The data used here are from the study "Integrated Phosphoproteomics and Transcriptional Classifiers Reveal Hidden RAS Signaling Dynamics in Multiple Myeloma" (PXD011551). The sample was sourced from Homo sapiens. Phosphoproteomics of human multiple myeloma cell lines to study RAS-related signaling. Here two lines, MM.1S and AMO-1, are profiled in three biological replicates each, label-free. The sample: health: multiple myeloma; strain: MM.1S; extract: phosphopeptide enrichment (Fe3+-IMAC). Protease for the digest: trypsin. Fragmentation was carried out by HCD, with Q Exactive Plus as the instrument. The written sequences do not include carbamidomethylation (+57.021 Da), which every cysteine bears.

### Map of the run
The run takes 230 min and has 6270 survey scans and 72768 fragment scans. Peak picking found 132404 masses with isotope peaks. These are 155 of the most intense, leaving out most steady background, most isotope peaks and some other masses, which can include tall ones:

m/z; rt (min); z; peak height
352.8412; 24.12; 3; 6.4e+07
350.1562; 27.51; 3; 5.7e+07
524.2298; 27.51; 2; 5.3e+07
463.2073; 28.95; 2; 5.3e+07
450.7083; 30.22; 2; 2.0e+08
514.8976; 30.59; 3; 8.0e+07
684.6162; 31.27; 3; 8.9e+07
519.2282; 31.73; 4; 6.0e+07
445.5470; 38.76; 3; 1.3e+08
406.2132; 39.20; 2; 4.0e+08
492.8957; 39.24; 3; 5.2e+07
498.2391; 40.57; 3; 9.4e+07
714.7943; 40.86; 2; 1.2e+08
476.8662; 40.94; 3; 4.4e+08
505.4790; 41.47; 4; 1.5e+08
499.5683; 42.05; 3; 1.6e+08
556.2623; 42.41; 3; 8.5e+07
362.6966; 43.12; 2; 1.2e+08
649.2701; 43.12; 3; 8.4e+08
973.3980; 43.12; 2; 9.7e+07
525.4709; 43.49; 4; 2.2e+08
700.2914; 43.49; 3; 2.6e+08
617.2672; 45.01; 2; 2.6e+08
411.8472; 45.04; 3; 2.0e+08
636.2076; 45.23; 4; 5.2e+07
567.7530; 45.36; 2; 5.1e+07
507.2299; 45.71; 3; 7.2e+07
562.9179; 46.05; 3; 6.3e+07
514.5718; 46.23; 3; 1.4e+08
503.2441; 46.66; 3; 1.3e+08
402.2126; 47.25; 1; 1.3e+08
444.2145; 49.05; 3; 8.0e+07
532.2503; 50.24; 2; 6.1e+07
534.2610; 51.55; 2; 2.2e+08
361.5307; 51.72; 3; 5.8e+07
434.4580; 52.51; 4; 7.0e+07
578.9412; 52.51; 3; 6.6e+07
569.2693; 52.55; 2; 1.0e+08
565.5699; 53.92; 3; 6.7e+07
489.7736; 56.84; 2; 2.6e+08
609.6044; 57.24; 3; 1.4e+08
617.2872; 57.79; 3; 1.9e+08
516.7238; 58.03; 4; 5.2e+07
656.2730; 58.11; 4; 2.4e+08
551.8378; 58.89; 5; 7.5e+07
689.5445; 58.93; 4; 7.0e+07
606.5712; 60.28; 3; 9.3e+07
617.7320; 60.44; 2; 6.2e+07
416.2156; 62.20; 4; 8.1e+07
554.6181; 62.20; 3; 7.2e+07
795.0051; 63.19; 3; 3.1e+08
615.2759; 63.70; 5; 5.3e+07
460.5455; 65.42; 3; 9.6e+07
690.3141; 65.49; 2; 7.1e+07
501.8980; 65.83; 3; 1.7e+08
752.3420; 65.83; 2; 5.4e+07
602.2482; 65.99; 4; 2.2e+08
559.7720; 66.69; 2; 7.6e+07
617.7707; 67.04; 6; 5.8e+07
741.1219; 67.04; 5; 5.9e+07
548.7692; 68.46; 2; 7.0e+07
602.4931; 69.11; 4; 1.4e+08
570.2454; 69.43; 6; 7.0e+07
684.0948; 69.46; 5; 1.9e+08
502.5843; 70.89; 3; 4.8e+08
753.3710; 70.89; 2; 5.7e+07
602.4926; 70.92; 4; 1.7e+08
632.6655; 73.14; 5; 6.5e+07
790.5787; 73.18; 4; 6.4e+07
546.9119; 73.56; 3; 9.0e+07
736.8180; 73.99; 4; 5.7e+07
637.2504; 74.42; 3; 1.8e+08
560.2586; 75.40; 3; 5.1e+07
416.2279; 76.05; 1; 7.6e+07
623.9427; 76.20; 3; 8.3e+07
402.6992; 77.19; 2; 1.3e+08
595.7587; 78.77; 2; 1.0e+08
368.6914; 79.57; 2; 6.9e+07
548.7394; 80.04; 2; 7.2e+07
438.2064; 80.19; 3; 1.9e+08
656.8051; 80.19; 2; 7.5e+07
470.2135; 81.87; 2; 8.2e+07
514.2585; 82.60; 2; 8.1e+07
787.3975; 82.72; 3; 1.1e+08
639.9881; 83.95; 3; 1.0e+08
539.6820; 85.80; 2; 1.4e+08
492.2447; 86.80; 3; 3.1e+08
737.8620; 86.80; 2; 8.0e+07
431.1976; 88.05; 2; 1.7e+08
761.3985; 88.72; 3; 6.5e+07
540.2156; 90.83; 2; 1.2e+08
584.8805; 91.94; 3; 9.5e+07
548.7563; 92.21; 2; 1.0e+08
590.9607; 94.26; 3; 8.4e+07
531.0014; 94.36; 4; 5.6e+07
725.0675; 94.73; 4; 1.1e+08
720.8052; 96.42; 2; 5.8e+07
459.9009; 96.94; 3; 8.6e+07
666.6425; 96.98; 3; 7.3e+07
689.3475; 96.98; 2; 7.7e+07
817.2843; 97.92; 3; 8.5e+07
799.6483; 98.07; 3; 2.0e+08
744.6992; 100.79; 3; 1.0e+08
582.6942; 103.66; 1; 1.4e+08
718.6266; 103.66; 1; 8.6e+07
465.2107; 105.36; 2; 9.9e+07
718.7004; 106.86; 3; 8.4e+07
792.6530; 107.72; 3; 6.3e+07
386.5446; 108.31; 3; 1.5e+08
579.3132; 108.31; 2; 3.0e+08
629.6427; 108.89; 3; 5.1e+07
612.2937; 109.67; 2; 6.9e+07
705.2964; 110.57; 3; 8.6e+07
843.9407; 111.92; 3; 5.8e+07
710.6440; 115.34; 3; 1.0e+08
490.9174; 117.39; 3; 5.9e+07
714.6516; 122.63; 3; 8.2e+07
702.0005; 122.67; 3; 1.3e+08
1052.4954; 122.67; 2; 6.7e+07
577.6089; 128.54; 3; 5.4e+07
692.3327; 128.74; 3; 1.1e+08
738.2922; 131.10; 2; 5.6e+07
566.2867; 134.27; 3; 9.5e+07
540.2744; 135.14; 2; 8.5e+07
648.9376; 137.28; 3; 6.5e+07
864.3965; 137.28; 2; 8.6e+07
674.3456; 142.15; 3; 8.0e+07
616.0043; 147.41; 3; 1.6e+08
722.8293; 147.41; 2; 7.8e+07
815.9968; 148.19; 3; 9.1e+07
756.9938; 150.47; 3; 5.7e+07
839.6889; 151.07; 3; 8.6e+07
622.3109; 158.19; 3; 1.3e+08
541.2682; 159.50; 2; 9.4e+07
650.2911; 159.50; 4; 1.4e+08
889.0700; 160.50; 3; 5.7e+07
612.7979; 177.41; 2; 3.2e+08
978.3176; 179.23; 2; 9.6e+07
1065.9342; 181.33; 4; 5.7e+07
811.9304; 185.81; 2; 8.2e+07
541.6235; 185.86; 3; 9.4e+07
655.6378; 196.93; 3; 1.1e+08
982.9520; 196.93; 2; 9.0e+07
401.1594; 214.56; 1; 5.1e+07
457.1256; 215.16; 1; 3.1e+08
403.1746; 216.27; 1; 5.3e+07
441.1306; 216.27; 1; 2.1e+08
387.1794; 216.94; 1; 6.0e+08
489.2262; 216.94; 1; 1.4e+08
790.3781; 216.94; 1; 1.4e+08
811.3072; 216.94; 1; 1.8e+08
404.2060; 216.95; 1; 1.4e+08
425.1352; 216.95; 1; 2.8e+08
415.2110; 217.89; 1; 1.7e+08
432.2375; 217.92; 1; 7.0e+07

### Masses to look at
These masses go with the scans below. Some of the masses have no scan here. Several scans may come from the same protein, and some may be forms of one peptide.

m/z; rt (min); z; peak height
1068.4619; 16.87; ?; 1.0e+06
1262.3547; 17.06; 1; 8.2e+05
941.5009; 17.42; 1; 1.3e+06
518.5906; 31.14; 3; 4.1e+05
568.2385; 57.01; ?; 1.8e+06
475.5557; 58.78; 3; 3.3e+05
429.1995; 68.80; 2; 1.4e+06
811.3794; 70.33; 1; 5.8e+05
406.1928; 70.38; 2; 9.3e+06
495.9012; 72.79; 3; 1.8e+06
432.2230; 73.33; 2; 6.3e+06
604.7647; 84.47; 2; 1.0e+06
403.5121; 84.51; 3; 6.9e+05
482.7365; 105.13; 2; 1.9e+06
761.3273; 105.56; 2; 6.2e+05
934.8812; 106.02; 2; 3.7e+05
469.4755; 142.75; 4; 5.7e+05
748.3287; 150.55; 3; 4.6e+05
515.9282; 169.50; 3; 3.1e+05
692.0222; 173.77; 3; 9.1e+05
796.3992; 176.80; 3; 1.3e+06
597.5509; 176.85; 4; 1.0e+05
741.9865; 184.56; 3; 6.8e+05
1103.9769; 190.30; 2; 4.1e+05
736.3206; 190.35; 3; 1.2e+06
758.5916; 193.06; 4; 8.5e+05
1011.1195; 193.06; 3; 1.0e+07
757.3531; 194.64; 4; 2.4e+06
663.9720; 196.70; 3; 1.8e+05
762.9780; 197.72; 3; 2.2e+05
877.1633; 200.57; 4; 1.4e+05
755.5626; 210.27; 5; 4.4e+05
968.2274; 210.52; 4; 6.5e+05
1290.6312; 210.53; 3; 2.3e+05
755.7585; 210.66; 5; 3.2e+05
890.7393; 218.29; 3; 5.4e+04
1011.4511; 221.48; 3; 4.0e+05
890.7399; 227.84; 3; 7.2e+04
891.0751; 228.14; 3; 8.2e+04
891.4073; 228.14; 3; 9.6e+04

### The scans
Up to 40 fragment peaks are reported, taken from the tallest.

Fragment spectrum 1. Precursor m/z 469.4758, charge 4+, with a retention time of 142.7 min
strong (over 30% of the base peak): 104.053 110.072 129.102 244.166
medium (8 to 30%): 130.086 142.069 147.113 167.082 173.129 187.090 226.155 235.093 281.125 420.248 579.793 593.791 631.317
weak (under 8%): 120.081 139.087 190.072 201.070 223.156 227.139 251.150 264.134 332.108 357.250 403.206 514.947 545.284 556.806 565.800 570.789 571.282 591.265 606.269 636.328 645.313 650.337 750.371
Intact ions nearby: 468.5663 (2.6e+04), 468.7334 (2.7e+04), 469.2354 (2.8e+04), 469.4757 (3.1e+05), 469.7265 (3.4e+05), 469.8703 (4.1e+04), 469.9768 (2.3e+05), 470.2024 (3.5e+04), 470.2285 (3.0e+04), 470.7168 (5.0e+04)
Candidates:
1) MMS[Phospho]PNKLHTNFHIPK - medium, 65%
2) MMSPNKLHT[Phospho]NFHIPK - very low, 25%
Explained peaks (top candidate): 104.053 = M immonium, 110.072 = H immonium, 120.081 = F immonium, 129.102 = y1-H2O, 130.086 = y1-NH3, 147.113 = y1, 223.156 = int LH-CO, 226.155 = y2-H2O, 227.139 = y2-NH3, 235.093 = a2, 244.166 = y2, 251.150 = int LH, 332.108 = b3-H3PO4, 357.250 = y3

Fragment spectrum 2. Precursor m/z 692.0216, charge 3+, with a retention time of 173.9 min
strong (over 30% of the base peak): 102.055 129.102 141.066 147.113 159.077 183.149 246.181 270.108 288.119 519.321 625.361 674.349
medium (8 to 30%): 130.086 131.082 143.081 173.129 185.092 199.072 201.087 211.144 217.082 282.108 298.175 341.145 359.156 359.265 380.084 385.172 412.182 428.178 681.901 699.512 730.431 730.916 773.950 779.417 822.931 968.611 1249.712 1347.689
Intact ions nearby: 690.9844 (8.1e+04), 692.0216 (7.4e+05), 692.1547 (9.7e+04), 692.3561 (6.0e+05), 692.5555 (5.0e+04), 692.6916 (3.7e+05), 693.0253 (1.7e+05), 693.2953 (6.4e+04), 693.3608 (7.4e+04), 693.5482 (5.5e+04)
Candidates:
1) ASEAASPLPDS[Phospho]PGDKLVIVK - high, 99%
Explained peaks: 102.055 = E immonium, 129.102 = y1-H2O, 130.086 = y1-NH3, 131.082 = a2, 141.066 = b2-H2O, 143.081 = int AA, 147.113 = y1, 159.077 = b2, 183.149 = int PL-CO, 185.092 = int SP, 199.072 = int SE-H2O, 201.087 = int EA, 211.144 = int PL, 217.082 = int SE, 246.181 = y2, 270.108 = b3-H2O, 288.119 = b3, 298.175 = int SPL, 341.145 = b4-H2O, 359.156 = b4, 359.265 = y3, 380.084 = int PDS[Phospho], 412.182 = b5-H2O, 519.321 = y10-H3PO4^2+, 625.361 = y12-H3PO4^2+, 674.349 = y12^2+, 681.901 = y13-H3PO4^2+, 699.512 = y6, 730.431 = y14-H3PO4^2+, 773.950 = y15-H3PO4^2+, 779.417 = y14^2+, 822.931 = y15^2+, 968.611 = y9, 1249.712 = y12-H3PO4, 1347.689 = y12

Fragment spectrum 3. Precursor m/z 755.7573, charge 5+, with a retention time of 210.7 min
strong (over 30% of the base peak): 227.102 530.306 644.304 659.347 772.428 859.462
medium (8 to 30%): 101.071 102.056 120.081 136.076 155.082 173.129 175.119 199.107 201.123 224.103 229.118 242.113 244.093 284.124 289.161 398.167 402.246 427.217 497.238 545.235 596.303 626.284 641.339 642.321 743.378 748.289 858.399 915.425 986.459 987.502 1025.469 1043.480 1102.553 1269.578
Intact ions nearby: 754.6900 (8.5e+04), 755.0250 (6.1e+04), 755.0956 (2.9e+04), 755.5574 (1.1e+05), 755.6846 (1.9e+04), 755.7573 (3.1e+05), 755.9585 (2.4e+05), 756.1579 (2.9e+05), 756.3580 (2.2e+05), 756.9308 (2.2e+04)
Candidates:
1) FPGDQVVN[Deamidated]GAGPELSTGPS[Phospho]PGSPTLDIDQSIEQLNR isolated at M+1 - fairly high, 90%
Explained peaks: 101.071 = Q immonium, 102.056 = E immonium, 120.081 = F immonium, 155.082 = int PG, 173.129 = int LS-CO, 175.119 = y1, 199.107 = int PT, 201.123 = int LS, 224.103 = int PGS-H2O, 227.102 = int PE, 229.118 = int LD, 242.113 = int PGS, 244.093 = int DQ, 284.124 = int GPE, 289.161 = y2, 398.167 = int PGDQ, 402.246 = y3, 427.217 = int PELS, 497.238 = int PGDQV, 530.306 = y4, 545.235 = b5, 596.303 = int PGDQVV, 641.339 = y5-H2O, 642.321 = y5-NH3, 644.304 = b6, 659.347 = y5, 743.378 = b7, 772.428 = y6, 858.399 = b8, 859.462 = y7, 915.425 = b9, 986.459 = b10, 1025.469 = y18^2+, 1043.480 = b11, 1102.553 = y9, 1269.578 = b13

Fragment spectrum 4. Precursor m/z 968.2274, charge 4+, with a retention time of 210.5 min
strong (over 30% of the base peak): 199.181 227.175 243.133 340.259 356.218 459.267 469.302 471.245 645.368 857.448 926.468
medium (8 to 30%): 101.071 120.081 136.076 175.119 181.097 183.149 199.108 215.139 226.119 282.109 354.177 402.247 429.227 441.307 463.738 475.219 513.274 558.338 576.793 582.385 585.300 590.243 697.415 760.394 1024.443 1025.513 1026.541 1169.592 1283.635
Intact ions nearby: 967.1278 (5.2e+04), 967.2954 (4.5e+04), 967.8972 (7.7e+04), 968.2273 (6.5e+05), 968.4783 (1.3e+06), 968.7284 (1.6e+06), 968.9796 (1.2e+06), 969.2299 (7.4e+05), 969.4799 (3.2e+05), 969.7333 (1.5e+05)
Candidates:
1) LILELDPTFEPIPTHMNALGSQANGSVS[Phospho]PDSVGGGLR - fairly high, 90%
Explained peaks: 101.071 = Q immonium, 120.081 = F immonium, 175.119 = y1, 181.097 = int PT-H2O, 199.108 = int PT, 199.181 = a2, 215.139 = int LE-CO, 227.175 = b2, 243.133 = int LE, 340.259 = b3, 356.218 = int ILE, 402.247 = y4, 429.227 = y9^2+, 441.307 = a4, 459.267 = y5, 463.738 = y10-H3PO4^2+, 469.302 = b4, 471.245 = int LELD, 475.219 = int PTFE, 513.274 = y11-H3PO4^2+, 558.338 = y6, 582.385 = b5, 585.300 = y13-H3PO4^2+, 645.368 = y7, 697.415 = b6, 760.394 = y8, 857.448 = y9, 926.468 = y10-H3PO4, 1024.443 = y10, 1169.592 = y13-H3PO4, 1283.635 = y14-H3PO4

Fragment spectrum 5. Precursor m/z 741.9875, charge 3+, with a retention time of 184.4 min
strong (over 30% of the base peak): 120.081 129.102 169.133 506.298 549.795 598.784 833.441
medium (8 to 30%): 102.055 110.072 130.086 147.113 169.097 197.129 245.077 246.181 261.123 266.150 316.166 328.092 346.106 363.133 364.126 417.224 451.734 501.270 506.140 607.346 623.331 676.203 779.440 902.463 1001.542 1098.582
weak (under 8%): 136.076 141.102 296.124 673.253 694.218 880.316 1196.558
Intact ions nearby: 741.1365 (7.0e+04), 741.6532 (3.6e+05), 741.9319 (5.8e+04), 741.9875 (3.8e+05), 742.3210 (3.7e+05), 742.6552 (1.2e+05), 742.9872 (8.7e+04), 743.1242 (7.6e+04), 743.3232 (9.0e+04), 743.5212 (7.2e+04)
Candidates:
1) ESM[Oxidation]CSTPAFPVS[Phospho]PETPYVK isolated at M+1 - high, 99%
Explained peaks: 102.055 = a1, 120.081 = F immonium, 129.102 = y1-H2O, 130.086 = y1-NH3, 136.076 = Y immonium, 141.102 = int PA-CO, 147.113 = y1, 169.097 = int PA, 169.133 = int PV-CO, 197.129 = int PV, 246.181 = y2, 261.123 = int PY, 316.166 = int PAF, 346.106 = b3-H2O, 364.126 = int PVS[Phospho], 417.224 = y7^2+, 451.734 = y8-H3PO4^2+, 501.270 = y9-H3PO4^2+, 506.140 = b4-H2O, 506.298 = y4, 549.795 = y10-H3PO4^2+, 598.784 = y10^2+, 607.346 = y5, 623.331 = y11-H3PO4^2+, 694.218 = b6-H2O, 833.441 = y7, 880.316 = b8, 902.463 = y8-H3PO4, 1098.582 = y10-H3PO4, 1196.558 = y10

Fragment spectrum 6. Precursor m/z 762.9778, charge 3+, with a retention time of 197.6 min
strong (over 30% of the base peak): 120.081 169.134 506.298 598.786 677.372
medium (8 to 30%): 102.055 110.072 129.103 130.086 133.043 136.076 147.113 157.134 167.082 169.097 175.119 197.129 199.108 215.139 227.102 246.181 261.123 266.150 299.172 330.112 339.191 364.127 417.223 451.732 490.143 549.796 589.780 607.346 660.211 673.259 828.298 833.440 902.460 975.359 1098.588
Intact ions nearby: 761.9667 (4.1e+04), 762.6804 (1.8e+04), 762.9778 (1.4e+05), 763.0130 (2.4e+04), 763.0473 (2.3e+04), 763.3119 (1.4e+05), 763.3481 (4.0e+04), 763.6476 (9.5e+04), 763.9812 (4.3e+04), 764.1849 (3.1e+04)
Candidates:
1) ESMCST[Phospho]PAFPVS[Phospho]PETPYVK - low, 55%
2) ES[Phospho]MCSTPAFPVS[Phospho]PETPYVK - very low, 20%
3) ESMCS[Phospho]TPAFPVS[Phospho]PETPYVK - very low, 10%
Explained peaks (top candidate): 102.055 = a1, 120.081 = F immonium, 129.103 = y1-H2O, 130.086 = y1-NH3, 133.043 = C(cam) immonium, 136.076 = Y immonium, 147.113 = y1, 169.097 = int PA, 169.134 = int PV-CO, 197.129 = int PV, 199.108 = int TP, 227.102 = int PE, 246.181 = y2, 261.123 = int PY, 330.112 = b3-H2O, 364.127 = int PVS[Phospho], 417.223 = y7^2+, 451.732 = y8-H3PO4^2+, 490.143 = b4-H2O, 506.298 = y4, 549.796 = y10-H3PO4^2+, 589.780 = y10-H2O^2+, 598.786 = y10^2+, 607.346 = y5, 833.440 = y7, 902.460 = y8-H3PO4, 1098.588 = y10-H3PO4

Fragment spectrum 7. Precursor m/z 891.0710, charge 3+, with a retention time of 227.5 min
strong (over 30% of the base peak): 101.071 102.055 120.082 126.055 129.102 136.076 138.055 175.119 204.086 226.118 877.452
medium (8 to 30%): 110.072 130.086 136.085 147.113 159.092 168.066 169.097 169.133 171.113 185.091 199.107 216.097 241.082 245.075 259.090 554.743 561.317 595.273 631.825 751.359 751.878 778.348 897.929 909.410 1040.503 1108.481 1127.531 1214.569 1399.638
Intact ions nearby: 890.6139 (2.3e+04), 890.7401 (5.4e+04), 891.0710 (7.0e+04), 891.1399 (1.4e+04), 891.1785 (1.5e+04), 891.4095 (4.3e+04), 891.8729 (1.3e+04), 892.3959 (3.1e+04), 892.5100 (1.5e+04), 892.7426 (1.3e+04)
Candidates:
1) KPSVS[Phospho]AQMQAYGQSSYSTQTWVR isolated at M+1 - low, 45%
2) KPS[Phospho]VSAQMQAYGQSSYSTQTWVR isolated at M+1 - low, 40%
Explained peaks (top candidate): 101.071 = Q immonium, 136.076 = Y immonium, 159.092 = W immonium, 175.119 = y1, 554.743 = b10^2+, 561.317 = y4, 778.348 = b7, 877.452 = y7, 1040.503 = y8, 1108.481 = b10, 1127.531 = y9, 1214.569 = y10, 1399.638 = y12

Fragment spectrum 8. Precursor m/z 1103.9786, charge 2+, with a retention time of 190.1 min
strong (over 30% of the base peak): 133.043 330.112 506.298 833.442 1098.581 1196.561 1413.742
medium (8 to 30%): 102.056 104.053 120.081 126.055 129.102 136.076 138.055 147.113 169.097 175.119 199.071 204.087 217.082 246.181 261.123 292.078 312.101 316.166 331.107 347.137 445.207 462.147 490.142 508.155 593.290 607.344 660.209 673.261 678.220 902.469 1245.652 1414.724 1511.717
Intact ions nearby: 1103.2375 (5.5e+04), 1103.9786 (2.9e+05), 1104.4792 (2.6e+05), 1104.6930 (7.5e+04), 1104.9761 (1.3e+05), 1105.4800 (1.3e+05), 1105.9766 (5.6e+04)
Candidates:
1) ESMCSTPAFPVS[Phospho]PETPYVK - high, 99%
Explained peaks: 102.056 = a1, 104.053 = M immonium, 120.081 = F immonium, 129.102 = y1-H2O, 133.043 = C(cam) immonium, 136.076 = Y immonium, 147.113 = y1, 169.097 = int PA, 199.071 = b2-H2O, 217.082 = b2, 246.181 = y2, 261.123 = int PY, 292.078 = int MC, 316.166 = int PAF, 330.112 = b3-H2O, 490.142 = b4-H2O, 506.298 = y4, 508.155 = b4, 607.344 = y5, 678.220 = b6-H2O, 833.442 = y7, 902.469 = y8-H3PO4, 1098.581 = y10-H3PO4, 1196.561 = y10, 1245.652 = y11-H3PO4, 1413.742 = y13-H3PO4, 1511.717 = y13

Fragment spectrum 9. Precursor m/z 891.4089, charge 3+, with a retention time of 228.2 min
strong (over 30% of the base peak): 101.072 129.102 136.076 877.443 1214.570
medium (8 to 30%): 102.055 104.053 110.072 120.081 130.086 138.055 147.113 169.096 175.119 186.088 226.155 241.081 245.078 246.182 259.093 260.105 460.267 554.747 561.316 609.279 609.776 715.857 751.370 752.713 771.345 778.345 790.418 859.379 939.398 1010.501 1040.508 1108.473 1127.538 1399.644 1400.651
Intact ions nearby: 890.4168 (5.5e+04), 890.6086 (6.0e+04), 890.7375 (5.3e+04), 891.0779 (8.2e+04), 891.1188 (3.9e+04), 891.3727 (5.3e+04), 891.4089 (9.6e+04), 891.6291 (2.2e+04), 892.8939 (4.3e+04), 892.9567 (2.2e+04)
Candidates:
1) KPS[Phospho]VSAQMQAYGQSSYSTQTWVR isolated at M+2 - low, 50%
2) KPSVS[Phospho]AQMQAYGQSSYSTQTWVR isolated at M+2 - low, 45%
Explained peaks (top candidate): 101.072 = Q immonium, 104.053 = M immonium, 136.076 = Y immonium, 175.119 = y1, 186.088 = int GQ, 226.155 = b2, 260.105 = int QM, 460.267 = y3, 554.747 = b10^2+, 561.316 = y4, 778.345 = b7, 790.418 = y6, 877.443 = y7, 1010.501 = b10-H3PO4, 1040.508 = y8, 1108.473 = b10, 1127.538 = y9, 1214.570 = y10, 1399.644 = y12, 1400.651 = y12 M+1

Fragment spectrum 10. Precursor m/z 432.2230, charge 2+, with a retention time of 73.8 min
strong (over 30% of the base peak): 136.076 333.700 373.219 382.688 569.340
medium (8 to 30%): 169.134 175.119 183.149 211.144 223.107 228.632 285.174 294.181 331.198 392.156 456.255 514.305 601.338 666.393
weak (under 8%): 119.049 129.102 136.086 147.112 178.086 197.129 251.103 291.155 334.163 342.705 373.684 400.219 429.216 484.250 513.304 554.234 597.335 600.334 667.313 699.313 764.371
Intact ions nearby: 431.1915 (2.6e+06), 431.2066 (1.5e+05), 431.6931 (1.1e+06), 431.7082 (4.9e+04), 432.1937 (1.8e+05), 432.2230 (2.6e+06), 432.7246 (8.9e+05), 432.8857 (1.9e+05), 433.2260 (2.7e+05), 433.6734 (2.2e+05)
Candidates:
1) VPLT[Phospho]PTR - high, 99%
Explained peaks: 169.134 = a2, 175.119 = y1, 183.149 = int PL-CO, 197.129 = b2, 211.144 = int PL, 228.632 = y4-H3PO4^2+, 285.174 = y5-H3PO4^2+, 333.700 = y6-H3PO4^2+, 334.163 = y5^2+, 373.219 = y3, 373.684 = y6-H2O^2+, 382.688 = y6^2+, 392.156 = int PLT[Phospho], 456.255 = y4-H3PO4, 554.234 = y4, 569.340 = y5-H3PO4, 666.393 = y6-H3PO4, 667.313 = y5, 764.371 = y6

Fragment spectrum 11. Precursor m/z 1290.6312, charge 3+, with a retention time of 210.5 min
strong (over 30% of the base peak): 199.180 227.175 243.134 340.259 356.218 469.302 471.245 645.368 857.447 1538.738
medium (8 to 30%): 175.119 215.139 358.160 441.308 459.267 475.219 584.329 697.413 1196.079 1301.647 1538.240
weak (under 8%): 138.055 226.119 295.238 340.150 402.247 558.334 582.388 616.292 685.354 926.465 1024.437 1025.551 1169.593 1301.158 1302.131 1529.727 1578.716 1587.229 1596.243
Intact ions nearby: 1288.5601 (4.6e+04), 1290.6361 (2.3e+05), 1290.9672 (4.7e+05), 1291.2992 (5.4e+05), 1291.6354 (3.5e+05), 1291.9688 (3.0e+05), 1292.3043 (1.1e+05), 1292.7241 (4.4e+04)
The same neutral mass as scan 4, in a different charge state and at about the same time. Shared peaks include scan 4's b6, y1, y4, y5, y6, y7, y9 and y10.
Candidates:
1) LILELDPTFEPIPTHMNALGSQANGSVS[Phospho]PDSVGGGLR - fairly high, 90%
Explained peaks: 175.119 = y1, 199.180 = a2, 215.139 = int LE-CO, 227.175 = b2, 243.134 = int LE, 340.150 = int ELD-H2O, 340.259 = b3, 356.218 = int ILE, 358.160 = int ELD, 402.247 = y4, 441.308 = a4, 459.267 = y5, 469.302 = b4, 471.245 = int LELD, 475.219 = int PTFE, 558.334 = y6, 582.388 = b5, 645.368 = y7, 685.354 = int PTFEPI, 697.413 = b6, 857.447 = y9, 926.465 = y10-H3PO4, 1024.437 = y10, 1169.593 = y13-H3PO4, 1196.079 = y25-H3PO4^2+, 1538.240 = y31-H3PO4^2+, 1538.738 = y31-H3PO4^2+ M+1, 1578.716 = y31-NH3^2+, 1587.229 = y31^2+

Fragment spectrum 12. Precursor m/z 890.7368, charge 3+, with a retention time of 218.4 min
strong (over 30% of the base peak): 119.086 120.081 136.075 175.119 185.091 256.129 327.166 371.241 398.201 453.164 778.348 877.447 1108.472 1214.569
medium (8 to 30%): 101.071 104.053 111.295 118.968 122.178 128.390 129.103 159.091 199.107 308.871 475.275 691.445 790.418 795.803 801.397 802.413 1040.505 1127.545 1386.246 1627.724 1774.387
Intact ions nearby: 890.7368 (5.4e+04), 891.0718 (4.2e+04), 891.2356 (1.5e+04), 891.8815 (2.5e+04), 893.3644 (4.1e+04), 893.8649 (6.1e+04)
Candidates:
1) KPSVS[Phospho]AQMQAYGQSSYSTQTWVR - low, 45%
2) KPS[Phospho]VSAQMQAYGQSSYSTQTWVR - low, 45%
Explained peaks (top candidate): 101.071 = Q immonium, 104.053 = M immonium, 136.075 = Y immonium, 159.091 = W immonium, 175.119 = y1, 778.348 = b7, 790.418 = y6, 877.447 = y7, 1040.505 = y8, 1108.472 = b10, 1127.545 = y9, 1214.569 = y10

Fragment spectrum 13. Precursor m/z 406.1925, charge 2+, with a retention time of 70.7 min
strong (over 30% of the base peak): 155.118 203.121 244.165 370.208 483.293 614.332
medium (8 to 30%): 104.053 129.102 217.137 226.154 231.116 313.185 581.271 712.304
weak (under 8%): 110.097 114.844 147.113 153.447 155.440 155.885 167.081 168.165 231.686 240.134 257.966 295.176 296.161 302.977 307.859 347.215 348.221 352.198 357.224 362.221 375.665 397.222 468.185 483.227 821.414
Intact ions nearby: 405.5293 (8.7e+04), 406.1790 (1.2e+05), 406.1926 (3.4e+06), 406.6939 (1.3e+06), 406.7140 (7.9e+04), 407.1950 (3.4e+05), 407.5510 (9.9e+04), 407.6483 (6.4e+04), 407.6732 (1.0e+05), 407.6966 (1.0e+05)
Candidates:
1) VMIGS[Phospho]PK - high, 99%
Explained peaks: 104.053 = M immonium, 129.102 = y1-H2O, 147.113 = y1, 203.121 = a2, 226.154 = y2-H2O, 231.116 = b2, 244.165 = y2, 313.185 = y3-H3PO4, 370.208 = y4-H3PO4, 468.185 = y4, 483.293 = y5-H3PO4, 581.271 = y5, 614.332 = y6-H3PO4, 712.304 = y6

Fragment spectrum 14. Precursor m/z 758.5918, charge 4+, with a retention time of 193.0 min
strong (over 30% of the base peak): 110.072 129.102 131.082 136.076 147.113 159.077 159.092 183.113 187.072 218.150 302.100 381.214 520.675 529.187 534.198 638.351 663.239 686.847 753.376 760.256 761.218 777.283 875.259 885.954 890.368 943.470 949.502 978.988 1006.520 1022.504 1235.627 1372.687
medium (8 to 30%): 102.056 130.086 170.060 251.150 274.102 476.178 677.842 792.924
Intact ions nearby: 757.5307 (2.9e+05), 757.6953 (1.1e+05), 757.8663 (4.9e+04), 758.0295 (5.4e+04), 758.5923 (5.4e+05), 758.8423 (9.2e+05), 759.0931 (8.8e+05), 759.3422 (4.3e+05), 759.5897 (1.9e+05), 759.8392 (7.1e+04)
Candidates:
1) WDS[Phospho]YENLSADGEVLHTQGPVDGSLYAK - high, 99%
Explained peaks: 102.056 = E immonium, 110.072 = H immonium, 129.102 = y1-H2O, 130.086 = y1-NH3, 131.082 = int SA-CO, 136.076 = Y immonium, 147.113 = y1, 159.077 = int SA, 159.092 = W immonium, 187.072 = int AD, 218.150 = y2, 251.150 = int LH, 274.102 = int SAD, 302.100 = int DGE, 381.214 = y3, 534.198 = b4-H3PO4, 638.351 = y6, 663.239 = b5-H3PO4, 677.842 = y13-H2O^2+, 686.847 = y13^2+, 753.376 = y7, 761.218 = b5, 777.283 = b6-H3PO4, 792.924 = y15^2+, 875.259 = b6, 885.954 = y17^2+, 890.368 = b7-H3PO4, 943.470 = y18^2+, 949.502 = y9, 978.988 = y19^2+, 1006.520 = y10, 1022.504 = y20^2+, 1235.627 = y12, 1372.687 = y13

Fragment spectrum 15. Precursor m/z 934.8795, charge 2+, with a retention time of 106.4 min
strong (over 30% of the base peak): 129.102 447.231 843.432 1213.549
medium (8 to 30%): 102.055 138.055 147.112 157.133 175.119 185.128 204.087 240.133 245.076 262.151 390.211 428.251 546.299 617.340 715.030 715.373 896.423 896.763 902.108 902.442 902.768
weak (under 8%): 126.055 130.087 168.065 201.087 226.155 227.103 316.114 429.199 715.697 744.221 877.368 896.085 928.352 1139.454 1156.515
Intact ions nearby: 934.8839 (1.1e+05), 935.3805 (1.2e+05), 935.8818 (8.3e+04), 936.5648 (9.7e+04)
Candidates:
1) LAEDEGDS[Phospho]EPEAVGQSR - high, 99%
Explained peaks: 102.055 = E immonium, 157.133 = a2, 175.119 = y1, 185.128 = b2, 201.087 = int AE, 227.103 = int EP, 245.076 = int ED, 262.151 = y2, 316.114 = int AED, 390.211 = y3, 429.199 = b4, 447.231 = y4, 546.299 = y5, 617.340 = y6, 843.432 = y8, 928.352 = b9-H3PO4, 1156.515 = y11-H3PO4, 1213.549 = y12-H3PO4

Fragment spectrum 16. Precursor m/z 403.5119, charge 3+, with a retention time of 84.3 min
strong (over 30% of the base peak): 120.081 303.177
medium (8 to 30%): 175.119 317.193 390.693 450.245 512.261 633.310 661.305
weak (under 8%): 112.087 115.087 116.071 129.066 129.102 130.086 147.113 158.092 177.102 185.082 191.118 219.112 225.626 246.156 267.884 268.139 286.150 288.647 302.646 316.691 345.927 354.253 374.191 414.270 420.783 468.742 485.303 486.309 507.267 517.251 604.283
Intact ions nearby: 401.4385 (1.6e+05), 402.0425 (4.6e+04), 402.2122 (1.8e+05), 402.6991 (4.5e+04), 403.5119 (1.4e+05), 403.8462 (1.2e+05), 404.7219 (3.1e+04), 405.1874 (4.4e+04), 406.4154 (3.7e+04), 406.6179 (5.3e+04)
Candidates:
1) SSRFS[Phospho]GGFGAR - high, 98%
Explained peaks: 112.087 = R-NH3 immonium, 120.081 = F immonium, 129.066 = int GA, 158.092 = y1-NH3, 175.119 = y1, 225.626 = y4^2+, 246.156 = y2, 286.150 = y3-NH3, 302.646 = b6-H3PO4^2+, 303.177 = y3, 390.693 = y8-H3PO4^2+, 450.245 = y4, 468.742 = y9-H3PO4^2+, 507.267 = y5, 512.261 = y10-H3PO4^2+, 604.283 = b6-H3PO4, 633.310 = y7-H3PO4, 661.305 = b7-H3PO4

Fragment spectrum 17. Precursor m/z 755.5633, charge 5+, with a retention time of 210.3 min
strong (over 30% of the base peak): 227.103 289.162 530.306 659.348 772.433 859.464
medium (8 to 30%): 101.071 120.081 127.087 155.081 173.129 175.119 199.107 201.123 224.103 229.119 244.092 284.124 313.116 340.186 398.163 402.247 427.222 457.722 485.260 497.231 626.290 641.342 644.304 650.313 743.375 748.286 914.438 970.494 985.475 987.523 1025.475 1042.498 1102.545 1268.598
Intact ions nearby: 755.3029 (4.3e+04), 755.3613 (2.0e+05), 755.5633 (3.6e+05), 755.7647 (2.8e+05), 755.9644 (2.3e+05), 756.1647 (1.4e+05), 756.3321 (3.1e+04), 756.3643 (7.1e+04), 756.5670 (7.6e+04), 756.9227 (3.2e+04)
Candidates:
1) FPGDQVVNGAGPELSTGPS[Phospho]PGSPTLDIDQSIEQLNR isolated at M+1 - low, 40%
2) FPGDQVVNGAGPELSTGPSPGS[Phospho]PTLDIDQSIEQLNR isolated at M+1 - very low, 30%
3) FPGDQVVNGAGPELS[Phospho]TGPSPGSPTLDIDQSIEQLNR isolated at M+1 - very low, 5%
4) FPGDQVVNGAGPELSTGPSPGSPT[Phospho]LDIDQSIEQLNR isolated at M+1 - very low, 5%
Explained peaks (top candidate): 101.071 = Q immonium, 120.081 = F immonium, 127.087 = int PG-CO, 155.081 = int PG, 173.129 = int LS-CO, 175.119 = y1, 199.107 = int PT, 201.123 = int LS, 227.103 = int PE, 229.119 = int LD, 244.092 = int DQ, 284.124 = int GPE, 289.162 = y2, 340.186 = int PEL, 402.247 = y3, 427.222 = int PELS, 485.260 = y8-H2O^2+, 530.306 = y4, 626.290 = b6-H2O, 641.342 = y5-H2O, 644.304 = b6, 659.348 = y5, 743.375 = b7, 772.433 = y6, 859.464 = y7, 914.438 = b9, 970.494 = y8-NH3, 985.475 = b10, 987.523 = y8, 1025.475 = y18^2+, 1042.498 = b11, 1102.545 = y9, 1268.598 = b13

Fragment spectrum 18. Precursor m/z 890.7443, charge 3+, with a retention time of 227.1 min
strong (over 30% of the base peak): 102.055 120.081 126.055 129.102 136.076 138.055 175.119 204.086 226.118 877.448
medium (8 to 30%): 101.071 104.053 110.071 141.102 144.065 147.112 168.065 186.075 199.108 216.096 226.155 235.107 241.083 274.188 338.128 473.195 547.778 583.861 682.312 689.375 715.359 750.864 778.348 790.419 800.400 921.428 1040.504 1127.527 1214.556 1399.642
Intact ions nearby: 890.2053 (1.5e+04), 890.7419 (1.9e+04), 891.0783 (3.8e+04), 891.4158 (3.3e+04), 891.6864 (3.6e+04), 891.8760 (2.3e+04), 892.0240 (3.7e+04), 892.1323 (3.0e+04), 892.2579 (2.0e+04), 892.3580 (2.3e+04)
Candidates:
1) KPS[Phospho]VSAQMQAYGQSSYSTQTWVR - low, 45%
2) KPSVS[Phospho]AQMQAYGQSSYSTQTWVR - low, 45%
Explained peaks (top candidate): 101.071 = Q immonium, 104.053 = M immonium, 136.076 = Y immonium, 175.119 = y1, 226.155 = b2, 274.188 = y2, 689.375 = y5, 778.348 = b7, 790.419 = y6, 877.448 = y7, 1040.504 = y8, 1127.527 = y9, 1214.556 = y10, 1399.642 = y12

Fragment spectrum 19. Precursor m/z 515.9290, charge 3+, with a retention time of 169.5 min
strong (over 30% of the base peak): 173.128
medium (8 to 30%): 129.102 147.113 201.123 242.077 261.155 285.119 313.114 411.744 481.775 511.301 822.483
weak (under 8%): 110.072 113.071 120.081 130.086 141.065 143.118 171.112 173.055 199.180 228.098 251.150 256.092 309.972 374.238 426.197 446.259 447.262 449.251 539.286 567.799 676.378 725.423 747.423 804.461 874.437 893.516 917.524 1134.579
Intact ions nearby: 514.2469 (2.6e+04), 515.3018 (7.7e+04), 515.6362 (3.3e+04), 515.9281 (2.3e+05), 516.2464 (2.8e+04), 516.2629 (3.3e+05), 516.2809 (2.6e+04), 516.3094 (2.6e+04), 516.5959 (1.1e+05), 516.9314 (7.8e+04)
Candidates:
1) SLLGDS[Phospho]APTLHLNK - high, 99%
Explained peaks: 110.072 = H immonium, 129.102 = y1-H2O, 130.086 = y1-NH3, 143.118 = int LG-CO, 147.113 = y1, 171.112 = int LG, 173.055 = int GD, 173.128 = a2, 201.123 = b2, 251.150 = int LH, 261.155 = y2, 374.238 = y3, 411.744 = y7^2+, 447.262 = y8^2+, 449.251 = int PTLH, 481.775 = y9-H3PO4^2+, 511.301 = y4, 539.286 = y10-H3PO4^2+, 567.799 = y11-H3PO4^2+, 676.378 = int PTLHLN, 725.423 = y6, 804.461 = y7-H2O, 822.483 = y7, 893.516 = y8, 1134.579 = y11-H3PO4

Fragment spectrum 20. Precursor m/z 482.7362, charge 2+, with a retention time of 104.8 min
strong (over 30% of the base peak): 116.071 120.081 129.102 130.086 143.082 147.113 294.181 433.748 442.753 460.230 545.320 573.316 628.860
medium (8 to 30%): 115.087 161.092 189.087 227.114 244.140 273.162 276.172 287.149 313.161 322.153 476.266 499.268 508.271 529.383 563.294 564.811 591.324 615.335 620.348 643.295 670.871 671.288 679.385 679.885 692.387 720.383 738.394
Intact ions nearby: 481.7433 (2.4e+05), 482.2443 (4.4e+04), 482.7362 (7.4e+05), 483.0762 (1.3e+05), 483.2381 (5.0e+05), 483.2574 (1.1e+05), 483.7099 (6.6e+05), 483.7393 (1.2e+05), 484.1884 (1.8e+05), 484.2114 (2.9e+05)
Candidates:
1) SRS[Phospho]FIFK - high, 98%
Explained peaks: 120.081 = F immonium, 129.102 = y1-H2O, 130.086 = y1-NH3, 147.113 = y1, 227.114 = b2-NH3, 244.140 = b2, 276.172 = y2-H2O, 294.181 = y2, 313.161 = b3-H3PO4, 433.748 = precursor-H3PO4^2+, 460.230 = b4-H3PO4, 573.316 = b5-H3PO4, 643.295 = a5, 671.288 = b5, 720.383 = b6-H3PO4

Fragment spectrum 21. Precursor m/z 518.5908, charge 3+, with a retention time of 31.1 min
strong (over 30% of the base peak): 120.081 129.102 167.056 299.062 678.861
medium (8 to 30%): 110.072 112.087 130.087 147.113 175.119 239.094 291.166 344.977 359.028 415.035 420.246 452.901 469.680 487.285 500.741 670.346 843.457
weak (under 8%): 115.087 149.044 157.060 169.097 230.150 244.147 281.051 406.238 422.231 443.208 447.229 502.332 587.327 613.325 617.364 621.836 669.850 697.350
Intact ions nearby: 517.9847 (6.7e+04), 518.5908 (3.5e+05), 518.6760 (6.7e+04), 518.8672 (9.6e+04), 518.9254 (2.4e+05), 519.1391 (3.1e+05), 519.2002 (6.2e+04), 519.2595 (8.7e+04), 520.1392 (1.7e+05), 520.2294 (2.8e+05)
Candidates:
1) VNS[Phospho]TTKPEDGGLKK - fairly high, 90%
Explained peaks: 129.102 = y1-H2O, 130.087 = y1-NH3, 147.113 = y1, 422.231 = y8^2+, 502.332 = y5, 587.327 = y11^2+, 613.325 = b6-H3PO4, 617.364 = y6, 621.836 = y12-H3PO4^2+, 678.861 = y13-H3PO4^2+, 843.457 = y8

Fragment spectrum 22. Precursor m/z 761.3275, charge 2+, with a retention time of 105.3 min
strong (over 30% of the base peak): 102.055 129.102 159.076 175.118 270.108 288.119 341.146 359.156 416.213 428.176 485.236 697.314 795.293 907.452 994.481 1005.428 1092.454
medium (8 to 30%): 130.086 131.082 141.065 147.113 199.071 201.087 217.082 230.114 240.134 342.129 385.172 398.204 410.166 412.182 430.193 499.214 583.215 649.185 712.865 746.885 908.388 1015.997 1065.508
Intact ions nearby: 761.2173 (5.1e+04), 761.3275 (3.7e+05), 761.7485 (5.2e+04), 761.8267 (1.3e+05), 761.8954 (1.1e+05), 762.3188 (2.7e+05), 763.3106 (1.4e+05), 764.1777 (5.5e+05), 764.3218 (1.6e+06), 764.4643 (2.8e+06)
Compared with scan 2, the neutral mass is about 552.40 Da lighter. The peaks in common include that scan's b2, b3, b4 and y1. Moved by the same mass: that scan's y9 to 416.213 (y4 here), y12 to 795.293 (y7 here).
Candidates:
1) ASEAASPLPDS[Phospho]PGDK - high, 99%
Explained peaks: 102.055 = E immonium, 129.102 = y1-H2O, 130.086 = y1-NH3, 131.082 = a2, 141.065 = b2-H2O, 147.113 = y1, 159.076 = b2, 199.071 = int SE-H2O, 201.087 = int EA, 217.082 = int SE, 230.114 = int AAS, 270.108 = b3-H2O, 288.119 = b3, 341.146 = b4-H2O, 359.156 = b4, 398.204 = y4-H2O, 412.182 = b5-H2O, 416.213 = y4, 430.193 = b5, 485.236 = y5-H3PO4, 499.214 = b6-H2O, 583.215 = y5, 649.185 = int PDS[Phospho]PGD, 697.314 = y7-H3PO4, 795.293 = y7, 907.452 = y9-H3PO4, 994.481 = y10-H3PO4, 1005.428 = y9, 1092.454 = y10

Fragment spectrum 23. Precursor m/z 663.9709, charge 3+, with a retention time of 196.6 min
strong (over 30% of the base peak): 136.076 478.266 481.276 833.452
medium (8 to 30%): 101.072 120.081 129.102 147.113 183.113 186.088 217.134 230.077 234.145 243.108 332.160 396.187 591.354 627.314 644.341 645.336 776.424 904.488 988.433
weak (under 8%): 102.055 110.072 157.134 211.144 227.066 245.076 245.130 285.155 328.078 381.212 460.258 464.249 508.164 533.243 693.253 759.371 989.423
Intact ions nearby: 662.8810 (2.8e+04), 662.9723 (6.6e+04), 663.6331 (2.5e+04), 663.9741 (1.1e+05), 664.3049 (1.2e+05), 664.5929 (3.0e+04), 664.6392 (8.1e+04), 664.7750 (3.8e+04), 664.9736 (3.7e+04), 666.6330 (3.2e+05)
Candidates:
1) LS[Phospho]LGQYDNDAGGQLPFSK - high, 99%
Explained peaks: 101.072 = Q immonium, 120.081 = F immonium, 129.102 = y1-H2O, 136.076 = Y immonium, 147.113 = y1, 183.113 = b2-H3PO4, 186.088 = int GQ, 211.144 = int LP, 217.134 = int PF-CO, 230.077 = int DN, 234.145 = y2, 243.108 = int GGQ, 245.130 = int PF, 332.160 = int PFS, 381.212 = y3, 460.258 = y4-H2O, 478.266 = y4, 481.276 = b5-H3PO4, 508.164 = int YDND, 591.354 = y5, 644.341 = b6-H3PO4, 759.371 = b7-H3PO4, 776.424 = y7, 833.452 = y8, 904.488 = y9, 988.433 = b9-H3PO4

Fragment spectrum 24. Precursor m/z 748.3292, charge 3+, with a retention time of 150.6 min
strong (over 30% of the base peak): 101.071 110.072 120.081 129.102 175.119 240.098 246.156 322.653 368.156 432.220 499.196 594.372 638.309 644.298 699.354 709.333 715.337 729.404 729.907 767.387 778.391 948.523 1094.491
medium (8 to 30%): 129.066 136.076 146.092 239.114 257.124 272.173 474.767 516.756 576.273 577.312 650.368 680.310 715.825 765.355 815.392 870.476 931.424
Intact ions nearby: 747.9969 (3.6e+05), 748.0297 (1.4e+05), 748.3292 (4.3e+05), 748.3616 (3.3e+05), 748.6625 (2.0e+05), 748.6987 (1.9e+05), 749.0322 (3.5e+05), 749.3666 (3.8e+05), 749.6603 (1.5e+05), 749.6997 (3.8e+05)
Candidates:
1) QQQMVVAHQYS[Phospho]FAPDGEAR isolated at M+1 - fairly high, 95%
Explained peaks: 101.071 = a1, 110.072 = H immonium, 120.081 = F immonium, 136.076 = Y immonium, 175.119 = y1, 239.114 = b2-H2O, 240.098 = b2-NH3, 246.156 = y2, 257.124 = b2, 322.653 = y6^2+, 368.156 = b3-NH3, 432.220 = y4, 499.196 = b4-NH3, 516.756 = b9-H2O^2+, 644.298 = y6, 680.310 = y12-H3PO4^2+, 715.337 = y7, 715.825 = y13-H3PO4^2+, 765.355 = y14-H3PO4^2+, 767.387 = b7-H2O, 931.424 = y9-H3PO4, 1094.491 = y10-H3PO4

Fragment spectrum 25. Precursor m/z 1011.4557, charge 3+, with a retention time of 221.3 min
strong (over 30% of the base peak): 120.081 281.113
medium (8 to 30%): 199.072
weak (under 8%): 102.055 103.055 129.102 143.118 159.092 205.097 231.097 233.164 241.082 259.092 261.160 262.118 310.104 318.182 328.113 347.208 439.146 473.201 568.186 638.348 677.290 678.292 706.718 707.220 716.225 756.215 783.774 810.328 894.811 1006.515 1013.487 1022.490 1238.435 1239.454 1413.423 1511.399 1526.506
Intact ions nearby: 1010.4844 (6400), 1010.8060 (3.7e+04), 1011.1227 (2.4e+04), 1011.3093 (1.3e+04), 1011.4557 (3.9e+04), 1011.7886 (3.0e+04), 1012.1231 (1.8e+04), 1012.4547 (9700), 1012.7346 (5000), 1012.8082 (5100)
Candidates:
1) WDSYENLSADGEVLHT[Phospho]QGPVDGSLYAK isolated at M+1 - very low, 15%
2) WDSY[Phospho]ENLSADGEVLHTQGPVDGSLYAK isolated at M+1 - very low, 15%
3) WDSYENLS[Phospho]ADGEVLHTQGPVDGSLYAK isolated at M+1 - very low, 15%
4) WDS[Phospho]YENLSADGEVLHTQGPVDGSLYAK isolated at M+1 - very low, 15%
Explained peaks (top candidate): 102.055 = E immonium, 129.102 = y1-H2O, 159.092 = W immonium, 638.348 = y6, 1006.515 = y10, 1013.487 = y20-H3PO4^2+

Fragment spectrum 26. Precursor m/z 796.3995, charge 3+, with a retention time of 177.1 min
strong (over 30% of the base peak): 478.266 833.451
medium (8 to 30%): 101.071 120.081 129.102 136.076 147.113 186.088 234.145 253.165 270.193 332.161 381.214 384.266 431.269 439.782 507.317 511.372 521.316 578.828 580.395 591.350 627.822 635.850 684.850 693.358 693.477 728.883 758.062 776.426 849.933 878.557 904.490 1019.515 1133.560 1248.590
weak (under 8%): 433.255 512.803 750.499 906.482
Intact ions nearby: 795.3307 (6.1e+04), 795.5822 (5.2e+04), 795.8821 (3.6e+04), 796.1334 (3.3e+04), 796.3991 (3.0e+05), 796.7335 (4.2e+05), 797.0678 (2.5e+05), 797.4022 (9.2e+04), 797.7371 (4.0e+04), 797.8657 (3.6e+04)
Relative to scan 23, the neutral mass is about 397.29 Da heavier. Recurring here: that scan's y1, y2, y3, y4, y5, y7, y8 and y9.
Candidates:
1) LRKLS[Phospho]LGQYDNDAGGQLPFSK - high, 99%
Explained peaks: 101.071 = Q immonium, 120.081 = F immonium, 129.102 = y1-H2O, 136.076 = Y immonium, 147.113 = y1, 186.088 = int GQ, 234.145 = y2, 253.165 = b2-NH3, 270.193 = b2, 332.161 = int PFS, 381.214 = y3, 439.782 = b8-H3PO4^2+, 478.266 = y4, 511.372 = b4, 521.316 = b9-H3PO4^2+, 578.828 = b10-H3PO4^2+, 580.395 = b5-H3PO4, 591.350 = y5, 627.822 = b10^2+, 635.850 = b11-H3PO4^2+, 693.358 = b12-H3PO4^2+, 693.477 = b6-H3PO4, 728.883 = b13-H3PO4^2+, 750.499 = b7-H3PO4, 776.426 = y7, 833.451 = y8, 849.933 = b16-H3PO4^2+, 878.557 = b8-H3PO4, 904.490 = y9, 906.482 = b17-H3PO4^2+, 1019.515 = y10, 1133.560 = y11, 1248.590 = y12

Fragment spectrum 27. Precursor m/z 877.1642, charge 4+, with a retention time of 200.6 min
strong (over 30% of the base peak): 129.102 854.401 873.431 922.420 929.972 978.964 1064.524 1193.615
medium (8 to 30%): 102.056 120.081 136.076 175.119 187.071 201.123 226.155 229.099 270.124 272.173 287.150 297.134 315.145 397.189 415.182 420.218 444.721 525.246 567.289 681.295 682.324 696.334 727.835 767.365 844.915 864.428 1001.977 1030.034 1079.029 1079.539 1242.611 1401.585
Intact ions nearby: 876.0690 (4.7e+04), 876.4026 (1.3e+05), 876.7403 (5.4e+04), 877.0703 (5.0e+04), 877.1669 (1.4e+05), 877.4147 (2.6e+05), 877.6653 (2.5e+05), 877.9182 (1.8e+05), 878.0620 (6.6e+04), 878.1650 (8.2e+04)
Candidates:
1) QWVESS[Phospho]PKPMVSLLGSGRPTGS[Phospho]PLSAEFSGTR - low, 60%
2) QWVES[Phospho]SPKPMVSLLGSGRPTGS[Phospho]PLSAEFSGTR - very low, 15%
3) QWVESS[Phospho]PKPMVSLLGSGRPT[Phospho]GSPLSAEFSGTR - very low, 5%
4) QWVESS[Phospho]PKPMVSLLGS[Phospho]GRPTGSPLSAEFSGTR - very low, 5%
Explained peaks (top candidate): 102.056 = E immonium, 120.081 = F immonium, 175.119 = y1, 201.123 = int SL, 226.155 = int PK, 229.099 = int PM, 287.150 = a2, 297.134 = b2-H2O, 315.145 = b2, 397.189 = b3-NH3, 420.218 = y4, 525.246 = b4-H2O, 567.289 = y5, 696.334 = y6, 767.365 = y7, 844.915 = y17-H3PO4^2+, 854.401 = y8, 873.431 = y18-H3PO4^2+, 922.420 = y18^2+, 929.972 = y19-H3PO4^2+, 978.964 = y19^2+, 1001.977 = b18-NH3^2+, 1030.034 = y21-H3PO4^2+, 1064.524 = y10, 1079.029 = y21^2+, 1079.539 = y21^2+ M+1, 1193.615 = y24-H3PO4^2+, 1242.611 = y24^2+

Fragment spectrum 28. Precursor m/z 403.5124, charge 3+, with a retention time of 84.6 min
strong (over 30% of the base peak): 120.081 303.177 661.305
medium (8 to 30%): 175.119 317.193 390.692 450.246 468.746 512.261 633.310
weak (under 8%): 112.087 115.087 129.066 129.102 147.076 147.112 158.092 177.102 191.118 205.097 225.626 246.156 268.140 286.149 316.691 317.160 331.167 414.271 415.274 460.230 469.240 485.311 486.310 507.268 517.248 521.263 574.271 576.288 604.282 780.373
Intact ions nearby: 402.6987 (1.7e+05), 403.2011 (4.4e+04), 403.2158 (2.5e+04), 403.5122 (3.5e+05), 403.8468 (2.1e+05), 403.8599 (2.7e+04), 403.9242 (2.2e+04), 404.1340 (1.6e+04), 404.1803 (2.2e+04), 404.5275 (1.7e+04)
The same precursor as scan 16 and at about the same time. Shared peaks include scan 16's y1, y2, y3, y4, y4^2+ and y5.
Candidates:
1) SSRFS[Phospho]GGFGAR - high, 98%
Explained peaks: 112.087 = R-NH3 immonium, 120.081 = F immonium, 129.066 = int GA, 147.076 = a2, 158.092 = y1-NH3, 175.119 = y1, 177.102 = int GF-CO, 205.097 = int GF, 225.626 = y4^2+, 246.156 = y2, 286.149 = y3-NH3, 303.177 = y3, 317.160 = y7-H3PO4^2+, 390.692 = y8-H3PO4^2+, 450.246 = y4, 460.230 = b4-H2O, 468.746 = y9-H3PO4^2+, 507.268 = y5, 512.261 = y10-H3PO4^2+, 604.282 = b6-H3PO4, 633.310 = y7-H3PO4, 661.305 = b7-H3PO4, 780.373 = y8-H3PO4

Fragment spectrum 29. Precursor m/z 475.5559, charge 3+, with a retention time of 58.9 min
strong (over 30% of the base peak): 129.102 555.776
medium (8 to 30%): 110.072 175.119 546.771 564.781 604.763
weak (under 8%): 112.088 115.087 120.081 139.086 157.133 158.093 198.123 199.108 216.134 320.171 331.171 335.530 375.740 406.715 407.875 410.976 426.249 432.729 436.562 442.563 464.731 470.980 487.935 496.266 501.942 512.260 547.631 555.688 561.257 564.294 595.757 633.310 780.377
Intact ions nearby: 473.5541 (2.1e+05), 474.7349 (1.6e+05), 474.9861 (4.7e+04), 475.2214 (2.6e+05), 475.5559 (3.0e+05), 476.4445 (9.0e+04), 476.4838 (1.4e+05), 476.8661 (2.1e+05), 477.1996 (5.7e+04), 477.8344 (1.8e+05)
Candidates:
1) SKSSRFS[Phospho]GGFGAR isolated at M+1 - fairly high, 90%
2) SKSS[Phospho]RFSGGFGAR isolated at M+1 - very low, 5%
Explained peaks (top candidate): 112.088 = R-NH3 immonium, 120.081 = F immonium, 158.093 = y1-NH3, 175.119 = y1, 198.123 = b2-H2O, 199.108 = b2-NH3, 216.134 = b2, 331.171 = int SSR, 442.563 = precursor-H3PO4^3+, 512.260 = b10-H3PO4^2+, 555.776 = y11-H3PO4^2+, 561.257 = y10^2+, 564.294 = y6, 595.757 = y11-H2O^2+, 604.763 = y11^2+, 633.310 = y7-H3PO4, 780.377 = y8-H3PO4

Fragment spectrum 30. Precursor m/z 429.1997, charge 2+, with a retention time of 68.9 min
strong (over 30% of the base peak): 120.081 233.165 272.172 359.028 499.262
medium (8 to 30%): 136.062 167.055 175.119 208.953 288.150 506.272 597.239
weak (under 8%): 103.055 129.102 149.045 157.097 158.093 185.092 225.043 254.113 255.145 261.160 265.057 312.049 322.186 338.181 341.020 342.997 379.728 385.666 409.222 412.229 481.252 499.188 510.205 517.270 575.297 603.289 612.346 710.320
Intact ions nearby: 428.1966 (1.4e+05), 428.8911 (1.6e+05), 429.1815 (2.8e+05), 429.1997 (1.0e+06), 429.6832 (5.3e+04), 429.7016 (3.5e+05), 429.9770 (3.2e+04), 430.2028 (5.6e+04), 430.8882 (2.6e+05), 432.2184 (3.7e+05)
Candidates:
1) FISGT[Phospho]PR - fairly high, 95%
Explained peaks: 120.081 = F immonium, 158.093 = y1-NH3, 175.119 = y1, 233.165 = a2, 255.145 = y2-NH3, 261.160 = b2, 272.172 = y2, 412.229 = y4-H3PO4, 499.262 = y5-H3PO4, 510.205 = y4, 597.239 = y5, 612.346 = y6-H3PO4, 710.320 = y6

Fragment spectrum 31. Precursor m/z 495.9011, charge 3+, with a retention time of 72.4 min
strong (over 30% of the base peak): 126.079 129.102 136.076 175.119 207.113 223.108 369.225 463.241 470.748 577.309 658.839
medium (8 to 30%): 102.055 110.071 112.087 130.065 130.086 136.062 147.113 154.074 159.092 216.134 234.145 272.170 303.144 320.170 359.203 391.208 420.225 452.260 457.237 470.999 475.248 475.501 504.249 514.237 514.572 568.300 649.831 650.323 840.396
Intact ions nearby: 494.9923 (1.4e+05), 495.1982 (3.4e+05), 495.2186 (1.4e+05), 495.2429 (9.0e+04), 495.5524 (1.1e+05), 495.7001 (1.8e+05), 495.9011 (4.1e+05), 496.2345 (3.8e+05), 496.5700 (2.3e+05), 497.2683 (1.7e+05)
Candidates:
1) AYRPPS[Phospho]GEKWSK - high, 99%
Explained peaks: 102.055 = E immonium, 112.087 = R-NH3 immonium, 129.102 = y1-H2O, 130.086 = y1-NH3, 136.076 = Y immonium, 147.113 = y1, 159.092 = W immonium, 207.113 = a2, 216.134 = y2-H2O, 234.145 = y2, 320.170 = int YR, 391.208 = b3, 420.225 = y3, 463.241 = precursor-H3PO4^3+, 577.309 = y10-H3PO4^2+, 658.839 = y11-H3PO4^2+, 840.396 = b8-H3PO4

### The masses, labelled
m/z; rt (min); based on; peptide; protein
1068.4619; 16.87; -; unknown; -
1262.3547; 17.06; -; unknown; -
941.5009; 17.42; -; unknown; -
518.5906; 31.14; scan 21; VNS[Phospho]TTKPEDGGLKK; DCAF1
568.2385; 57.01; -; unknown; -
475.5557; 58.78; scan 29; SKSSRFS[Phospho]GGFGAR isolated at M+1 (site uncertain); DDX3X
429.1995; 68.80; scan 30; FISGT[Phospho]PR; DCAF1
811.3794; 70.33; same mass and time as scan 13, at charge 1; VMIGS[Phospho]PK; TNS3
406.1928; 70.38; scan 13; VMIGS[Phospho]PK; TNS3
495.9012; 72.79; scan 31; AYRPPS[Phospho]GEKWSK; NKTR
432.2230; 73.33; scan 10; VPLT[Phospho]PTR; TNS3
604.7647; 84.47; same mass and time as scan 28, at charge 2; SSRFS[Phospho]GGFGAR; DDX3X
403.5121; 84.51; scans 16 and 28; SSRFS[Phospho]GGFGAR; DDX3X
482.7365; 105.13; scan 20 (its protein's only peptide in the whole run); SRS[Phospho]FIFK; DAPP1 (rests on one peptide)
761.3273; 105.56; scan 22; ASEAASPLPDS[Phospho]PGDK; TNS3
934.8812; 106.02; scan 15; LAEDEGDS[Phospho]EPEAVGQSR; BAZ1B
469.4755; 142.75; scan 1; MMS[Phospho]PNKLHTNFHIPK (site uncertain); BAZ1B
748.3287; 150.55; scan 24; QQQMVVAHQYS[Phospho]FAPDGEAR isolated at M+1; TNS3
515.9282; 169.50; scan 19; SLLGDS[Phospho]APTLHLNK; AGFG1
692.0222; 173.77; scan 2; ASEAASPLPDS[Phospho]PGDKLVIVK; TNS3
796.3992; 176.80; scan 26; LRKLS[Phospho]LGQYDNDAGGQLPFSK; TNS3
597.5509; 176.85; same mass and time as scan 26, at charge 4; LRKLS[Phospho]LGQYDNDAGGQLPFSK; TNS3
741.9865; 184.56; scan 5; ESM[Oxidation]CSTPAFPVS[Phospho]PETPYVK isolated at M+1; TNS3
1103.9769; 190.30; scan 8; ESMCSTPAFPVS[Phospho]PETPYVK; TNS3
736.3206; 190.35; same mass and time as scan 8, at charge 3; ESMCSTPAFPVS[Phospho]PETPYVK; TNS3
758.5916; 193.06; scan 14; WDS[Phospho]YENLSADGEVLHTQGPVDGSLYAK; TNS3
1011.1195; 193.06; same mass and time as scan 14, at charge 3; WDS[Phospho]YENLSADGEVLHTQGPVDGSLYAK; TNS3
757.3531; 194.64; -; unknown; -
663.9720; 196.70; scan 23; LS[Phospho]LGQYDNDAGGQLPFSK; TNS3
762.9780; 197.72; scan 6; ESMCST[Phospho]PAFPVS[Phospho]PETPYVK (site uncertain); TNS3
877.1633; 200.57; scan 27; QWVESS[Phospho]PKPMVSLLGSGRPTGS[Phospho]PLSAEFSGTR (site uncertain); TNS3
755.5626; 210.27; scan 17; FPGDQVVNGAGPELSTGPS[Phospho]PGSPTLDIDQSIEQLNR isolated at M+1 (site uncertain); TNS3
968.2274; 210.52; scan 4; LILELDPTFEPIPTHMNALGSQANGSVS[Phospho]PDSVGGGLR; TNS3
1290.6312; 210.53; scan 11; LILELDPTFEPIPTHMNALGSQANGSVS[Phospho]PDSVGGGLR; TNS3
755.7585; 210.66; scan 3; FPGDQVVN[Deamidated]GAGPELSTGPS[Phospho]PGSPTLDIDQSIEQLNR isolated at M+1; TNS3
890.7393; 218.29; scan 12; KPSVS[Phospho]AQMQAYGQSSYSTQTWVR (site uncertain); TNS3
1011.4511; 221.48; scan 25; WDSYENLSADGEVLHT[Phospho]QGPVDGSLYAK isolated at M+1 (only a guess); TNS3, if the peptide is right
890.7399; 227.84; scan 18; KPS[Phospho]VSAQMQAYGQSSYSTQTWVR (site uncertain); TNS3
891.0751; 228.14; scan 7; KPSVS[Phospho]AQMQAYGQSSYSTQTWVR isolated at M+1 (site uncertain); TNS3
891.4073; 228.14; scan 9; KPS[Phospho]VSAQMQAYGQSSYSTQTWVR isolated at M+2 (site uncertain); TNS3

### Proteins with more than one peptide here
- Scans 1 and 15: 2 peptides of Tyrosine-protein kinase BAZ1B (BAZ1B, Q9UIG0). These scans cover residues 372-386 and 1461-1477 of its 1483 residues.
- Scans 2, 3, 4, 5, 6, 7, 8, 9, 10, 11, 12, 13, 14, 17, 18, 22, 23, 24, 26 and 27: 13 peptides of Tensin-3 (TNS3, Q68CZ2). These scans cover residues 330-356, 569-610, 629-635, 669-741, 772-792, 839-857, 948-979, 1144-1163 and 1437-1443 of its 1445 residues. Scan 25 may belong here too.
- Scans 16, 28 and 29: 2 peptides of ATP-dependent RNA helicase DDX3X (DDX3X, O00571). These scans cover residues 588-600 of its 662 residues.
- Scans 21 and 30: 2 peptides of DDB1- and CUL4-associated factor 1 (DCAF1, Q9Y4B6). These scans cover residues 253-266 and 702-708 of its 1507 residues.